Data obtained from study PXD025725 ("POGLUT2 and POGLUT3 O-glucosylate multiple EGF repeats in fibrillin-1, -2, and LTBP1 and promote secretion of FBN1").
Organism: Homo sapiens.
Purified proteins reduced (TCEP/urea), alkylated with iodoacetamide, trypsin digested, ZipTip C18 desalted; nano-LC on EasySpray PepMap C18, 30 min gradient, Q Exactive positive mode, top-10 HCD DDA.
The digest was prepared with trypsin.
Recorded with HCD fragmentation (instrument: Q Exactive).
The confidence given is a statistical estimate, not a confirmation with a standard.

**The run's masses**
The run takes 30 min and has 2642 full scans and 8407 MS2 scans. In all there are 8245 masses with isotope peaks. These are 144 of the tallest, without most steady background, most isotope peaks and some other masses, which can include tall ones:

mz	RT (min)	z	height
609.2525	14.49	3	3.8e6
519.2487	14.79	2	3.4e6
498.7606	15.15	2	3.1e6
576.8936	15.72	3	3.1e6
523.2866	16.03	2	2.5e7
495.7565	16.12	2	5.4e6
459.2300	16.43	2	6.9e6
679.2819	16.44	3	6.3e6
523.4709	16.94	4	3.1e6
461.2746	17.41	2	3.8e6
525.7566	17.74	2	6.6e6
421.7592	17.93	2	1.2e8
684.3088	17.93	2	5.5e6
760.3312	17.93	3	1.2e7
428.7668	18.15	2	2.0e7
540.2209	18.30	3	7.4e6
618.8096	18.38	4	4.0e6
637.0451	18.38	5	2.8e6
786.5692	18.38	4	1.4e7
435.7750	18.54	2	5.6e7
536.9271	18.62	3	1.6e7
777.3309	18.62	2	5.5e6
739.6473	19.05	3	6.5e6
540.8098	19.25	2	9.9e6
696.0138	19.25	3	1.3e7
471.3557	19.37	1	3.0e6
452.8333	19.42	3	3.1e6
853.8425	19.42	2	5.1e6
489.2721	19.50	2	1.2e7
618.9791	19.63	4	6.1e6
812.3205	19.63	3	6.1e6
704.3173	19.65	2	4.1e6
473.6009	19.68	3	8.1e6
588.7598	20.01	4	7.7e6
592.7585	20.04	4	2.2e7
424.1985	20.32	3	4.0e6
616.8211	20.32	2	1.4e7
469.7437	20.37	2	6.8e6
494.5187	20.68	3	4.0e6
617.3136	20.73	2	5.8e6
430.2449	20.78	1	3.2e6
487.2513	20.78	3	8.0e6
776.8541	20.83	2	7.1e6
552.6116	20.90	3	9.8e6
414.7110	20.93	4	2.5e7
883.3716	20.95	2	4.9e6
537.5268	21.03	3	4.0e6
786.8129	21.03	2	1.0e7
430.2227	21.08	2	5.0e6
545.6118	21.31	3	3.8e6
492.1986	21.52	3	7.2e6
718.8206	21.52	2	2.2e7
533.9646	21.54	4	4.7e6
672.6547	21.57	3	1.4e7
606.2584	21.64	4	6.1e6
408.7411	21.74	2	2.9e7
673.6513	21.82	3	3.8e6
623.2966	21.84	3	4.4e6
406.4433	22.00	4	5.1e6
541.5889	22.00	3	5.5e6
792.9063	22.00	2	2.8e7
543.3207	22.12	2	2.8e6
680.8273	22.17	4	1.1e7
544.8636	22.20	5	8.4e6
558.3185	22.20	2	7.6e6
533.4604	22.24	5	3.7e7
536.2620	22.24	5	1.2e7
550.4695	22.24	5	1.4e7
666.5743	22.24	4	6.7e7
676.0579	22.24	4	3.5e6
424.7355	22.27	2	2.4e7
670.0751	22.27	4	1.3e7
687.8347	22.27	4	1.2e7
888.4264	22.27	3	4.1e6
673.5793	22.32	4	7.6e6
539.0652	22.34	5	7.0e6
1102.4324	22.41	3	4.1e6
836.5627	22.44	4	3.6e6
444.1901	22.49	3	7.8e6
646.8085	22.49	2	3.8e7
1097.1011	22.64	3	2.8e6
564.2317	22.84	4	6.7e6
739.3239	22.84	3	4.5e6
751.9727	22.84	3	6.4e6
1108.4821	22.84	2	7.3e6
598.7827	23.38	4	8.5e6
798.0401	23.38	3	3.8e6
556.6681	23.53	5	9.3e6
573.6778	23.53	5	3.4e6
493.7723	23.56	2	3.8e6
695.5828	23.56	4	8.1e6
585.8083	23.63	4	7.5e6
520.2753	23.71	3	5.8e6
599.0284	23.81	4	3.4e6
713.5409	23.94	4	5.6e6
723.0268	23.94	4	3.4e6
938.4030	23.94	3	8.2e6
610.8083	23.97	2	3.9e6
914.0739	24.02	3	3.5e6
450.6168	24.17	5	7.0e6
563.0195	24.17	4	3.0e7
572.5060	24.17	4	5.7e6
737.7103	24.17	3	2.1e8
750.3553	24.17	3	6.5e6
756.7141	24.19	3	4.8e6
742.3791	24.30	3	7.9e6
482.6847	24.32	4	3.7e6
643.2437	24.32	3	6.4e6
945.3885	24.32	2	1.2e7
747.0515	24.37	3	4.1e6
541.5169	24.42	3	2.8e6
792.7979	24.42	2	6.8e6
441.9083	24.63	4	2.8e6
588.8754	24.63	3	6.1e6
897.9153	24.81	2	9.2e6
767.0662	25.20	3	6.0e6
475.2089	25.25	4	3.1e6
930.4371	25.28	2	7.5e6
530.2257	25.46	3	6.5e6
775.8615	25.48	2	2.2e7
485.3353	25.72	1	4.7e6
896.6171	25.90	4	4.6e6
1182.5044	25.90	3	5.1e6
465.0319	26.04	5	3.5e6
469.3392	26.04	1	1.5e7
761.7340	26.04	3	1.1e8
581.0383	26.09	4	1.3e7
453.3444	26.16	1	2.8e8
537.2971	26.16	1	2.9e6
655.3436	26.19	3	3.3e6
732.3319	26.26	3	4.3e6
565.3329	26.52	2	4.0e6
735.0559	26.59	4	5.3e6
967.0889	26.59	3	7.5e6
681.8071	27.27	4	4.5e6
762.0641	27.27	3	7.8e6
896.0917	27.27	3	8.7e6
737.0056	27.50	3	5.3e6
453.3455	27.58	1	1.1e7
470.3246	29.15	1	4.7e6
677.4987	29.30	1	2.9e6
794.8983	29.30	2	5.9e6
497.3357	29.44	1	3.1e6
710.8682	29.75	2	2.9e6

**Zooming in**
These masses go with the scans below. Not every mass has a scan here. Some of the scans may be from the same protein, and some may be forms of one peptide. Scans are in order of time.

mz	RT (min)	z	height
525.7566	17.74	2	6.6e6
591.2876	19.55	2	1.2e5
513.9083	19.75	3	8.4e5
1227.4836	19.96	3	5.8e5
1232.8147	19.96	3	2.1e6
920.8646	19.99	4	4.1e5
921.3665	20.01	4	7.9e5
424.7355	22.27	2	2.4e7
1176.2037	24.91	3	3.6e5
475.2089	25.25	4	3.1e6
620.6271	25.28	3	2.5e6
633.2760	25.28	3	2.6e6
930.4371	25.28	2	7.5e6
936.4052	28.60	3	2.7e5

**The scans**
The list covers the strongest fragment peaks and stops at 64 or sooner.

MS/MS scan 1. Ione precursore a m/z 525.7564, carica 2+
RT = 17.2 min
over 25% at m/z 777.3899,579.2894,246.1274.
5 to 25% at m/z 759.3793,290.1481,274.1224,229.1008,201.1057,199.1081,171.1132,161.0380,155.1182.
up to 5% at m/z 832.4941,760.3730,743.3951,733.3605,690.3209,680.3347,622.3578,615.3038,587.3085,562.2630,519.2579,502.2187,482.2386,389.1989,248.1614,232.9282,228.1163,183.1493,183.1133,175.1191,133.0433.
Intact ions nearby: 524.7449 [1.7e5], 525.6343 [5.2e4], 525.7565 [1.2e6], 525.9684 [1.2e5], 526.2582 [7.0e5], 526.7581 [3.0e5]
ID: C[Carbamidomethyl]IPTPGSYR - very high
Protein: Fibrillin-1 (FBN1, P35555)
Identified fragments:
| m/z | ion |
|---|---|
| 175.1191 | y1 |
| 482.2386 | y4 |
| 579.2894 | y5 |
| 290.1481 | y5^2+ |
| 680.3347 | y6 |
| 777.3899 | y7 |
| 389.1989 | y7^2+ |
| 274.1224 | b2 |
| 562.2630 | y5-NH3 |
| 759.3793 | y7-H2O |
| 133.0433 | a1 |
| 246.1274 | a2 |
| 171.1132 | PT-CO internal |
| 199.1081 | PT internal |

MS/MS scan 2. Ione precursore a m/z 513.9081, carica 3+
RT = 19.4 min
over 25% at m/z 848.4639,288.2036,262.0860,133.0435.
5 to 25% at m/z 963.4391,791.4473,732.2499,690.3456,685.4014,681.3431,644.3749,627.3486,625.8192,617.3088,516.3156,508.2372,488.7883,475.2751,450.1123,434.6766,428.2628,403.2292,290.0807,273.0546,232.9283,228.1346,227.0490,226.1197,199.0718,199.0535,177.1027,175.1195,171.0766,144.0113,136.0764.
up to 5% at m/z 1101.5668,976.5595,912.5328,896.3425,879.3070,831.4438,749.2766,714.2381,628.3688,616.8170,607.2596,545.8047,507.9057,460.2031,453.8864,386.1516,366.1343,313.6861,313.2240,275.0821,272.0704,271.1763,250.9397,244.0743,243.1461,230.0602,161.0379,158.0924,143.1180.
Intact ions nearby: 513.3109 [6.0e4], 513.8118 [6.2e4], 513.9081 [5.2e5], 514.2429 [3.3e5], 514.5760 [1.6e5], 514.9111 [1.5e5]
ID: C[Carbamidomethyl]EC[Carbamidomethyl]NKGFQLDLR - very high
Protein: Fibrillin-1 (FBN1, P35555)
Identified fragments:
| m/z | ion |
|---|---|
| 175.1195 | y1 |
| 288.2036 | y2 |
| 403.2292 | y3 |
| 516.3156 | y4 |
| 644.3749 | y5 |
| 791.4473 | y6 |
| 848.4639 | y7 |
| 976.5595 | y8 |
| 488.7883 | y8^2+ |
| 545.8047 | y9^2+ |
| 625.8192 | y10^2+ |
| 690.3456 | y11^2+ |
| 290.0807 | b2 |
| 450.1123 | b3 |
| 749.2766 | b6 |
| 896.3425 | b7 |
| 158.0924 | y1-NH3 |
| 271.1763 | y2-NH3 |
| 627.3486 | y5-NH3 |
| 313.6861 | y5-H2O^2+ |
| 831.4438 | y7-NH3 |
| 616.8170 | y10-H2O^2+ |
| 617.3088 | y10-NH3^2+ |
| 681.3431 | y11-H2O^2+ |
| 272.0704 | b2-H2O |
| 732.2499 | b6-NH3 |
| 366.1343 | b6-H2O^2+ |
| 879.3070 | b7-NH3 |
| 133.0435 | a1 |
| 262.0860 | a2 |
| 507.9057 | parent-H2O^3+ |
| 508.2372 | parent-NH3^3+ |
| 243.1461 | NK internal |
| 275.0821 | C[Carbamidomethyl]N internal |

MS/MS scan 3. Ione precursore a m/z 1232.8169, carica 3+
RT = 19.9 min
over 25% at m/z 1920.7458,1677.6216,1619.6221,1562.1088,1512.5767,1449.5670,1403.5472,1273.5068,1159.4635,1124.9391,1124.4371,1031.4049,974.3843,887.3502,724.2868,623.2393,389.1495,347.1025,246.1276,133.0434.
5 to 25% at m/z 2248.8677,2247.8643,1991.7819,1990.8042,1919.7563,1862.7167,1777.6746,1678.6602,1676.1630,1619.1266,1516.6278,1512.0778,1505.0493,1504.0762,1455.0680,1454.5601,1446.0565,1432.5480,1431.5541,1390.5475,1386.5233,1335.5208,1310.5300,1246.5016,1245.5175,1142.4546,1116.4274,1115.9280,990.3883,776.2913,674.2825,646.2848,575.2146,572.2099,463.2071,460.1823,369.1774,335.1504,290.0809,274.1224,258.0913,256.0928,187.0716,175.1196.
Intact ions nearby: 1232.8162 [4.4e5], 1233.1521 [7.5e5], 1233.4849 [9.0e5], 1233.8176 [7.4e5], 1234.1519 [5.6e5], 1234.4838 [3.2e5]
ID: unidentified

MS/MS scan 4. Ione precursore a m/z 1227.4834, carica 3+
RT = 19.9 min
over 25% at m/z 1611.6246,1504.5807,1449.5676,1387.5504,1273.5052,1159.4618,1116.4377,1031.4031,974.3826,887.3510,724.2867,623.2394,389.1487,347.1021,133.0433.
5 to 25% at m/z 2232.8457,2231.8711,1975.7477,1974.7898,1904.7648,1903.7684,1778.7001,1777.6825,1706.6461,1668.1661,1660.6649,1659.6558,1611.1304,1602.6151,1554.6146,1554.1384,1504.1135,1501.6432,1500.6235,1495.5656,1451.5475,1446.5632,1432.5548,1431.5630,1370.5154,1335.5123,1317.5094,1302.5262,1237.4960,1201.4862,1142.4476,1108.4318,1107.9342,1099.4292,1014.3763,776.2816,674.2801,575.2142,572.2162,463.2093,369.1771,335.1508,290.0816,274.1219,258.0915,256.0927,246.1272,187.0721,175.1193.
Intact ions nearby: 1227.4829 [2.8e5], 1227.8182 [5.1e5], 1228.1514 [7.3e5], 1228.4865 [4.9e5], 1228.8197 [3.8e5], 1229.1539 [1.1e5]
ID: GEC[Carbamidomethyl]IDVDEC[Carbamidomethyl]EKNPC[Carbamidomethyl]AGGEC[Carbamidomethyl]INNQGSYTC[Carbamidomethyl]QC[Carbamidomethyl]R - very high
Protein: Fibrillin-1 (FBN1, P35555)
Identified fragments:
| m/z | ion |
|---|---|
| 175.1193 | y1 |
| 335.1508 | y2 |
| 463.2093 | y3 |
| 623.2394 | y4 |
| 724.2867 | y5 |
| 887.3510 | y6 |
| 974.3826 | y7 |
| 1031.4031 | y8 |
| 1159.4618 | y9 |
| 1273.5052 | y10 |
| 1387.5504 | y11 |
| 1500.6235 | y12 |
| 1660.6649 | y13 |
| 1974.7898 | y17 |
| 2231.8711 | y19 |
| 1116.4377 | y19^2+ |
| 1446.5632 | y24^2+ |
| 1611.1304 | y27^2+ |
| 187.0721 | b2 |
| 347.1021 | b3 |
| 575.2142 | b5 |
| 674.2801 | b6 |
| 1335.5123 | b11 |
| 1449.5676 | b12 |
| 1706.6461 | b14 |
| 1777.6825 | b15 |
| 1014.3763 | y8-NH3 |
| 1370.5154 | y11-NH3 |
| 1107.9342 | y19-NH3^2+ |
| 1495.5656 | y25-NH3^2+ |
| 1602.6151 | y27-NH3^2+ |
| 1317.5094 | b11-H2O |
| 1431.5630 | b12-H2O |
| 246.1272 | C[Carbamidomethyl]I-CO internal |
| 258.0915 | PC[Carbamidomethyl] internal |
| 274.1219 | C[Carbamidomethyl]I internal |
| 290.0816 | EC[Carbamidomethyl] internal |
| 389.1487 | C[Carbamidomethyl]ID internal |
| 572.2162 | PC[Carbamidomethyl]AGGE internal |
| 133.0433 | immonium C(cam) |
| 1108.4318 | y19-NH3^2+ iso1 |
| 1432.5548 | b12-H2O iso1 |
| 1611.6246 | y27^2+ iso1 |
| 1778.7001 | b15 iso1 |

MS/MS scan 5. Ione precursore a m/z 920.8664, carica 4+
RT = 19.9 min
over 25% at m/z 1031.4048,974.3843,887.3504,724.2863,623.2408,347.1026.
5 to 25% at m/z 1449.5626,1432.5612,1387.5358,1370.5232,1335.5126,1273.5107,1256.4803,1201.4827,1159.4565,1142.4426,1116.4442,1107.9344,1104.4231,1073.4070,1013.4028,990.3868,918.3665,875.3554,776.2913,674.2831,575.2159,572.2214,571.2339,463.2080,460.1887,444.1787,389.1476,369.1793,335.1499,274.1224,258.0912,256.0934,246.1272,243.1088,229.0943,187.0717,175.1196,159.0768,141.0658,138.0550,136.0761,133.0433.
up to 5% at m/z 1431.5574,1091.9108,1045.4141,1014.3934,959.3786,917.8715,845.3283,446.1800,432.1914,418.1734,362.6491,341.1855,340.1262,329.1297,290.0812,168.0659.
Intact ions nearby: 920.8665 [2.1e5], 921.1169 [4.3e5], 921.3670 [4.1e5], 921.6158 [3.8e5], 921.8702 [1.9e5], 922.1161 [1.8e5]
The same neutral mass as scan 4, at another charge and at about the same time. Shared peaks include that scan's y5, y6, y7, y8, y9, y10, y11 and y19^2+.
ID: GEC[Carbamidomethyl]IDVDEC[Carbamidomethyl]EKNPC[Carbamidomethyl]AGGEC[Carbamidomethyl]INNQGSYTC[Carbamidomethyl]QC[Carbamidomethyl]R - very high
Protein: Fibrillin-1 (FBN1, P35555)
Identified fragments:
| m/z | ion |
|---|---|
| 175.1196 | y1 |
| 335.1499 | y2 |
| 463.2080 | y3 |
| 623.2408 | y4 |
| 724.2863 | y5 |
| 362.6491 | y5^2+ |
| 887.3504 | y6 |
| 444.1787 | y6^2+ |
| 974.3843 | y7 |
| 1031.4048 | y8 |
| 1159.4565 | y9 |
| 1273.5107 | y10 |
| 1387.5358 | y11 |
| 1116.4442 | y19^2+ |
| 187.0717 | b2 |
| 347.1026 | b3 |
| 460.1887 | b4 |
| 575.2159 | b5 |
| 674.2831 | b6 |
| 918.3665 | b8 |
| 1335.5126 | b11 |
| 1449.5626 | b12 |
| 917.8715 | b16^2+ |
| 446.1800 | y3-NH3 |
| 1013.4028 | y8-H2O |
| 1014.3934 | y8-NH3 |
| 1142.4426 | y9-NH3 |
| 571.2339 | y9-H2O^2+ |
| 1256.4803 | y10-NH3 |
| 1370.5232 | y11-NH3 |
| 1107.9344 | y19-NH3^2+ |
| 1431.5574 | b12-H2O |
| 845.3283 | b14-NH3^2+ |
| 159.0768 | a2 |
| 432.1914 | a4 |
| 229.0943 | NN internal |
| 243.1088 | NQ internal |
| 246.1272 | C[Carbamidomethyl]I-CO internal |
| 258.0912 | PC[Carbamidomethyl] internal |
| 274.1224 | C[Carbamidomethyl]I internal |
| 290.0812 | EC[Carbamidomethyl] internal |
| 329.1297 | PC[Carbamidomethyl]A internal |
| 389.1476 | C[Carbamidomethyl]ID internal |
| 418.1734 | C[Carbamidomethyl]EK internal |
| 133.0433 | immonium C(cam) |
| 136.0761 | immonium Y |
| 1432.5612 | b12-H2O iso1 |

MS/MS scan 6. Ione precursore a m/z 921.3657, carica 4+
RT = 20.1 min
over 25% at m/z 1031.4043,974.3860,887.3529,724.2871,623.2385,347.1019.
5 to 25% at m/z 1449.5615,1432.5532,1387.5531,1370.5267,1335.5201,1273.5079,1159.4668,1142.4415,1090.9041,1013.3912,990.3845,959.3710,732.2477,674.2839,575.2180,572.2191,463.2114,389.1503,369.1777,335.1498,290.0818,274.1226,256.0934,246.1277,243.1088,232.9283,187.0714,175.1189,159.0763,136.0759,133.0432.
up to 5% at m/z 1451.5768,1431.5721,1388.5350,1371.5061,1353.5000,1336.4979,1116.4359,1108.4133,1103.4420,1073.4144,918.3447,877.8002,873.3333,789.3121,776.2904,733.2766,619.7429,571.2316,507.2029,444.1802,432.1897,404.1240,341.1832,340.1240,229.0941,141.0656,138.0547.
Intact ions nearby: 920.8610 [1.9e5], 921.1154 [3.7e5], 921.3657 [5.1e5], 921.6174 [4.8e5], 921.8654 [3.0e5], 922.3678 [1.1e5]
ID: GEC[Carbamidomethyl]IDVDEC[Carbamidomethyl]EKNPC[Carbamidomethyl]AGGEC[Carbamidomethyl]INNQGSYTC[Carbamidomethyl]QC[Carbamidomethyl]R isolated at M+2 - very high
Protein: Fibrillin-1 (FBN1, P35555)
Identified fragments:
| m/z | ion |
|---|---|
| 175.1189 | y1 |
| 335.1498 | y2 |
| 463.2114 | y3 |
| 623.2385 | y4 |
| 724.2871 | y5 |
| 887.3529 | y6 |
| 444.1802 | y6^2+ |
| 974.3860 | y7 |
| 1031.4043 | y8 |
| 1159.4668 | y9 |
| 1273.5079 | y10 |
| 1387.5531 | y11 |
| 1116.4359 | y19^2+ |
| 187.0714 | b2 |
| 347.1019 | b3 |
| 575.2180 | b5 |
| 674.2839 | b6 |
| 789.3121 | b7 |
| 918.3447 | b8 |
| 1335.5201 | b11 |
| 1449.5615 | b12 |
| 1090.9041 | b19^2+ |
| 1013.3912 | y8-H2O |
| 507.2029 | y8-H2O^2+ |
| 1142.4415 | y9-NH3 |
| 571.2316 | y9-H2O^2+ |
| 1370.5267 | y11-NH3 |
| 1432.5532 | b12-NH3 |
| 1388.5350 | b25-H2O^2+ |
| 159.0763 | a2 |
| 229.0941 | NN internal |
| 243.1088 | NQ internal |
| 246.1277 | C[Carbamidomethyl]I-CO internal |
| 274.1226 | C[Carbamidomethyl]I internal |
| 290.0818 | EC[Carbamidomethyl] internal |
| 389.1503 | C[Carbamidomethyl]ID internal |
| 404.1240 | GGEC[Carbamidomethyl] internal |
| 133.0432 | immonium C(cam) |
| 136.0759 | immonium Y |

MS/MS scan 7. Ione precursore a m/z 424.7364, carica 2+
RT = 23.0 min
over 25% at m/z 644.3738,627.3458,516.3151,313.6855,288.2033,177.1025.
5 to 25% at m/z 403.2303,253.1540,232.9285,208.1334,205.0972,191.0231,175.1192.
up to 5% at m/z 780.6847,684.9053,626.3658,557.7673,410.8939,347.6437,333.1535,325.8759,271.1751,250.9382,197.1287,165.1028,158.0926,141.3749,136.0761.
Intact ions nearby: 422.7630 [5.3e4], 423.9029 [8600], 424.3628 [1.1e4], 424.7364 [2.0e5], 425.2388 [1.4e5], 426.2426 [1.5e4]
Against scan 2, this peptide measures about 691.24 Da lighter. The peaks in common include scan 2's y1, y2, y3, y4 and y5. Shifted by that mass: scan 2's b7 to 205.0972 (b2 here).
ID: GFQLDLR - very high
Protein: Fibrillin-1 (FBN1, P35555)
Identified fragments:
| m/z | ion |
|---|---|
| 175.1192 | y1 |
| 288.2033 | y2 |
| 403.2303 | y3 |
| 516.3151 | y4 |
| 644.3738 | y5 |
| 205.0972 | b2 |
| 333.1535 | b3 |
| 158.0926 | y1-NH3 |
| 271.1751 | y2-NH3 |
| 626.3658 | y5-H2O |
| 627.3458 | y5-NH3 |
| 313.6855 | y5-H2O^2+ |
| 177.1025 | a2 |

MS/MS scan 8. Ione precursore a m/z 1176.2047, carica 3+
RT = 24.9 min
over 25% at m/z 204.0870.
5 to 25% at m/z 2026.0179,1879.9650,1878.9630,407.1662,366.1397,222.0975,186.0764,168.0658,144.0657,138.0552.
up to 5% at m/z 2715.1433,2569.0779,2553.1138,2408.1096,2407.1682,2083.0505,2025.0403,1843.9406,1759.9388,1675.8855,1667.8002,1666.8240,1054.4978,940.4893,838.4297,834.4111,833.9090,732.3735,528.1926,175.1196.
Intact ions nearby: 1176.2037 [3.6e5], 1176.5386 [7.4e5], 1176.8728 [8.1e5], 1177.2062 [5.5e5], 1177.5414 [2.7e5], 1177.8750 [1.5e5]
ID: VLPVN[Glycan:HexNAc6Hex3Fuc1]VTDYC[Carbamidomethyl]QLVR - high
Protein: Fibrillin-1 (FBN1, P35555)
Identified fragments:
| m/z | ion |
|---|---|
| 175.1196 | y1 |
| 838.4297 | y6 |
| 1054.4978 | y8 |
| 732.3735 | y12^2+ |
| 138.0552 | oxonium HexNAc fragment |
| 144.0657 | oxonium HexNAc fragment |
| 168.0658 | oxonium HexNAc-2H2O |
| 186.0764 | oxonium HexNAc-H2O |
| 204.0870 | oxonium HexNAc |
| 366.1397 | oxonium HexHexNAc |
| 528.1926 | oxonium Hex2HexNAc |
| 1675.8855 | Y0 |
| 1878.9630 | Y1 |
| 2025.0403 | Y1+Fuc |
| 1879.9650 | Y1 iso1 |

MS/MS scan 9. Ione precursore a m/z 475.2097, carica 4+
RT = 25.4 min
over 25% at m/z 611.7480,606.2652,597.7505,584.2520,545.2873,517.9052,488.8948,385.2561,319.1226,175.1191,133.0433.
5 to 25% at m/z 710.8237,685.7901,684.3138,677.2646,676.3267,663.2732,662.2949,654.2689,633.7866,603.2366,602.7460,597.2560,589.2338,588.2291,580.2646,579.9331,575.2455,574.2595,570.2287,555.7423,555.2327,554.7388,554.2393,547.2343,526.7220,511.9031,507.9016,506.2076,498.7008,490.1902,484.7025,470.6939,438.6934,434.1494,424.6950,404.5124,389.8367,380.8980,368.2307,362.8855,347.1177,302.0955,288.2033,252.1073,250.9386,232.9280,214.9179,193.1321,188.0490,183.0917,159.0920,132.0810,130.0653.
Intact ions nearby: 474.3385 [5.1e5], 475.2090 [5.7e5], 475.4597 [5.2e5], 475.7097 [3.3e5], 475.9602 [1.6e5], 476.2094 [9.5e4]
ID: C[Carbamidomethyl]WSPGVTVAPEMC[Carbamidomethyl]PIR and a calcium ion in place of two protons (+37.947 Da), position not fixed by the fragments - high
Protein: Fibrillin-1 (FBN1, P35555)
Identified fragments:
| m/z | ion |
|---|---|
| 175.1191 | y1 |
| 288.2033 | y2 |
| 385.2561 | y3 |
| 193.1321 | y3^2+ |
| 545.2873 | y4 |
| 676.3267 | y5 |
| 470.6939 | y7^2+ |
| 506.2076 | y8^2+ |
| 555.7423 | y9^2+ |
| 606.2652 | y10^2+ |
| 684.3138 | y12^2+ |
| 347.1177 | b2 |
| 434.1494 | b3 |
| 588.2291 | b5 |
| 368.2307 | y3-NH3 |
| 547.2343 | y9-NH3^2+ |
| 597.2560 | y10-H2O^2+ |
| 597.7505 | y10-NH3^2+ |
| 133.0433 | a1 |
| 319.1226 | a2 |
| 159.0920 | immonium W |

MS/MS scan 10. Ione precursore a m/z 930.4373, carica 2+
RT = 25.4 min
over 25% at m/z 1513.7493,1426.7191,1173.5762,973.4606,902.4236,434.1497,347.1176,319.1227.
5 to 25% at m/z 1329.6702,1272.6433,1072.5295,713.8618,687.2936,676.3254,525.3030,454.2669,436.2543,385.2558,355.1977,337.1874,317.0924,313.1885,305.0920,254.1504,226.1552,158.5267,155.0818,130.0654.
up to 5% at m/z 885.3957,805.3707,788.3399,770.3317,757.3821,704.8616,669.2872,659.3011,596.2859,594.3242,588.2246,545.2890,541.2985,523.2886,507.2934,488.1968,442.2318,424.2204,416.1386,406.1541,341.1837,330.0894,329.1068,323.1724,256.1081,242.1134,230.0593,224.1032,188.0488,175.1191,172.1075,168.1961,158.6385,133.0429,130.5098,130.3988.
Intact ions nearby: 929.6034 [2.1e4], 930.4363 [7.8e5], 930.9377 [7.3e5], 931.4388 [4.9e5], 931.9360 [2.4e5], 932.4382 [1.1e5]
Compared with scan 9, this peptide measures about 37.95 Da lighter. Recurring here: scan 9's b2, b3, b5, y1, y3, y4 and y5.
ID: C[Carbamidomethyl]WSPGVTVAPEMC[Carbamidomethyl]PIR - very high
Protein: Fibrillin-1 (FBN1, P35555)
Identified fragments:
| m/z | ion |
|---|---|
| 175.1191 | y1 |
| 385.2558 | y3 |
| 545.2890 | y4 |
| 676.3254 | y5 |
| 805.3707 | y6 |
| 902.4236 | y7 |
| 973.4606 | y8 |
| 1072.5295 | y9 |
| 1173.5762 | y10 |
| 1272.6433 | y11 |
| 1329.6702 | y12 |
| 1426.7191 | y13 |
| 713.8618 | y13^2+ |
| 1513.7493 | y14 |
| 757.3821 | y14^2+ |
| 347.1176 | b2 |
| 434.1497 | b3 |
| 588.2246 | b5 |
| 687.2936 | b6 |
| 788.3399 | b7 |
| 659.3011 | y5-NH3 |
| 885.3957 | y7-NH3 |
| 704.8616 | y13-H2O^2+ |
| 329.1068 | b2-H2O |
| 416.1386 | b3-H2O |
| 669.2872 | b6-H2O |
| 770.3317 | b7-H2O |
| 133.0429 | a1 |
| 319.1227 | a2 |
| 406.1541 | a3 |
| 155.0818 | PG internal |
| 224.1032 | SPG-H2O internal |
| 242.1134 | SPG internal |
| 254.1504 | PGV internal |
| 341.1837 | SPGV internal |
| 355.1977 | PGVT internal |
| 454.2669 | PGVTV internal |
| 525.3030 | PGVTVA internal |

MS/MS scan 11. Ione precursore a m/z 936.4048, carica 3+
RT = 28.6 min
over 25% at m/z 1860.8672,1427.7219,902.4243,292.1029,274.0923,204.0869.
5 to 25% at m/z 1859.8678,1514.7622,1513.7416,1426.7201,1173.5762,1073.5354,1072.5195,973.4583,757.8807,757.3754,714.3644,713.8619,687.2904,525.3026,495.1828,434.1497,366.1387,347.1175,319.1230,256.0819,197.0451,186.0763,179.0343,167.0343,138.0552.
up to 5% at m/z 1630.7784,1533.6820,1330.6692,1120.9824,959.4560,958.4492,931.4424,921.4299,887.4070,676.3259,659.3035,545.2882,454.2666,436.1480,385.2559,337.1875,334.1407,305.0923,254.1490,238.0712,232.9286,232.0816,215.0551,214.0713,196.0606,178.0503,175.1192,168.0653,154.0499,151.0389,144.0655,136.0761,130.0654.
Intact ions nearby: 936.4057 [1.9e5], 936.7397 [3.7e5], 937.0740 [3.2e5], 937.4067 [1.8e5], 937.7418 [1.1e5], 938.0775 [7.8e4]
ID: C[Carbamidomethyl]WSPGVTVAPEMC[Carbamidomethyl]PIR and O-linked sugar of composition HexNAc1Hex1NeuAc2 (+947.323 Da), position not fixed by the fragments - high
Protein: Fibrillin-1 (FBN1, P35555)
Identified fragments:
| m/z | ion |
|---|---|
| 175.1192 | y1 |
| 385.2559 | y3 |
| 545.2882 | y4 |
| 676.3259 | y5 |
| 902.4243 | y7 |
| 973.4583 | y8 |
| 1072.5195 | y9 |
| 1173.5762 | y10 |
| 1426.7201 | y13 |
| 713.8619 | y13^2+ |
| 1513.7416 | y14 |
| 757.3754 | y14^2+ |
| 347.1175 | b2 |
| 434.1497 | b3 |
| 687.2904 | b6 |
| 887.4070 | b8 |
| 958.4492 | b9 |
| 659.3035 | y5-NH3 |
| 319.1230 | a2 |
| 138.0552 | oxonium HexNAc fragment |
| 144.0655 | oxonium HexNAc fragment |
| 168.0653 | oxonium HexNAc-2H2O |
| 186.0763 | oxonium HexNAc-H2O |
| 204.0869 | oxonium HexNAc |
| 274.0923 | oxonium NeuAc-H2O |
| 292.1029 | oxonium NeuAc |
| 366.1387 | oxonium HexHexNAc |
| 1859.8678 | Y0 |
| 254.1490 | PGV internal |
| 454.2666 | PGVTV internal |
| 525.3026 | PGVTVA internal |
| 714.3644 | y13^2+ iso1 |
| 757.8807 | y14^2+ iso1 |
| 959.4560 | b9 iso1 |
| 1427.7219 | y13 iso1 |
| 1860.8672 | Y0 iso1 |

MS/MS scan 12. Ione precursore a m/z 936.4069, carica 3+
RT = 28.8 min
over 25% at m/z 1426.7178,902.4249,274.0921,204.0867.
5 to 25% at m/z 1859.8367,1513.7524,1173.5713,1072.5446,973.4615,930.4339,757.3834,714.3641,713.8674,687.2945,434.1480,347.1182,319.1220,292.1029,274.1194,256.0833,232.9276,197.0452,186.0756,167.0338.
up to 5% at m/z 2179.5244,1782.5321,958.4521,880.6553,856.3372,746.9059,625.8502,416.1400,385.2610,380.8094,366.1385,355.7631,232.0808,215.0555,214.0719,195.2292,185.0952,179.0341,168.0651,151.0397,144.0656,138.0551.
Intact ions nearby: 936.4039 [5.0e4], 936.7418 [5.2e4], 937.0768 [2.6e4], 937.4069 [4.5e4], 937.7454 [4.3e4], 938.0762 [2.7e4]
ID: C[Carbamidomethyl]WSPGVTVAPEMC[Carbamidomethyl]PIR with O-linked sugar of composition HexNAc1Hex1NeuAc2 (+947.323 Da) (unlocalised) - high
Protein: Fibrillin-1 (FBN1, P35555)
Identified fragments:
| m/z | ion |
|---|---|
| 385.2610 | y3 |
| 902.4249 | y7 |
| 973.4615 | y8 |
| 1072.5446 | y9 |
| 1173.5713 | y10 |
| 1426.7178 | y13 |
| 713.8674 | y13^2+ |
| 1513.7524 | y14 |
| 757.3834 | y14^2+ |
| 347.1182 | b2 |
| 434.1480 | b3 |
| 687.2945 | b6 |
| 958.4521 | b9 |
| 416.1400 | b3-H2O |
| 319.1220 | a2 |
| 138.0551 | oxonium HexNAc fragment |
| 144.0656 | oxonium HexNAc fragment |
| 168.0651 | oxonium HexNAc-2H2O |
| 186.0756 | oxonium HexNAc-H2O |
| 204.0867 | oxonium HexNAc |
| 274.0921 | oxonium NeuAc-H2O |
| 292.1029 | oxonium NeuAc |
| 366.1385 | oxonium HexHexNAc |
| 930.4339 | Y0^2+ |
| 1859.8367 | Y0 |
| 274.1194 | WS internal |
| 714.3641 | y13^2+ iso1 |

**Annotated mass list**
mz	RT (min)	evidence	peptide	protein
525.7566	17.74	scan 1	C[Carbamidomethyl]IPTPGSYR	FBN1
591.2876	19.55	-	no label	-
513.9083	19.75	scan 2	C[Carbamidomethyl]EC[Carbamidomethyl]NKGFQLDLR	FBN1
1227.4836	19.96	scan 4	GEC[Carbamidomethyl]IDVDEC[Carbamidomethyl]EKNPC[Carbamidomethyl]AGGEC[Carbamidomethyl]INNQGSYTC[Carbamidomethyl]QC[Carbamidomethyl]R	FBN1
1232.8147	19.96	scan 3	no label	-
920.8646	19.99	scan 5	GEC[Carbamidomethyl]IDVDEC[Carbamidomethyl]EKNPC[Carbamidomethyl]AGGEC[Carbamidomethyl]INNQGSYTC[Carbamidomethyl]QC[Carbamidomethyl]R	FBN1
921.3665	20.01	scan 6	GEC[Carbamidomethyl]IDVDEC[Carbamidomethyl]EKNPC[Carbamidomethyl]AGGEC[Carbamidomethyl]INNQGSYTC[Carbamidomethyl]QC[Carbamidomethyl]R isolated at M+2	FBN1
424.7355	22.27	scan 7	GFQLDLR	FBN1
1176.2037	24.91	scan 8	VLPVN[Glycan:HexNAc6Hex3Fuc1]VTDYC[Carbamidomethyl]QLVR	FBN1
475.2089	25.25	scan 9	C[Carbamidomethyl]WSPGVTVAPEMC[Carbamidomethyl]PIR with a calcium ion in place of two protons (+37.947 Da) (unlocalised)	FBN1
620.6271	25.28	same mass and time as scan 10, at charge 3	C[Carbamidomethyl]WSPGVTVAPEMC[Carbamidomethyl]PIR	FBN1
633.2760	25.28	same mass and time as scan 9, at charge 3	C[Carbamidomethyl]WSPGVTVAPEMC[Carbamidomethyl]PIR with a calcium ion in place of two protons (+37.947 Da) (unlocalised)	FBN1
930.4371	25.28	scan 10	C[Carbamidomethyl]WSPGVTVAPEMC[Carbamidomethyl]PIR	FBN1
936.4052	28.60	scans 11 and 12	C[Carbamidomethyl]WSPGVTVAPEMC[Carbamidomethyl]PIR and O-linked sugar of composition HexNAc1Hex1NeuAc2 (+947.323 Da), position not fixed by the fragments	FBN1

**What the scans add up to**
- Scans 1, 2, 4, 5, 6, 7, 8, 9, 10, 11 and 12: 6 peptides of Fibrillin-1 (FBN1, P35555). These scans cover residues 365-380, 444-457 and 465-516 of its 2871 residues.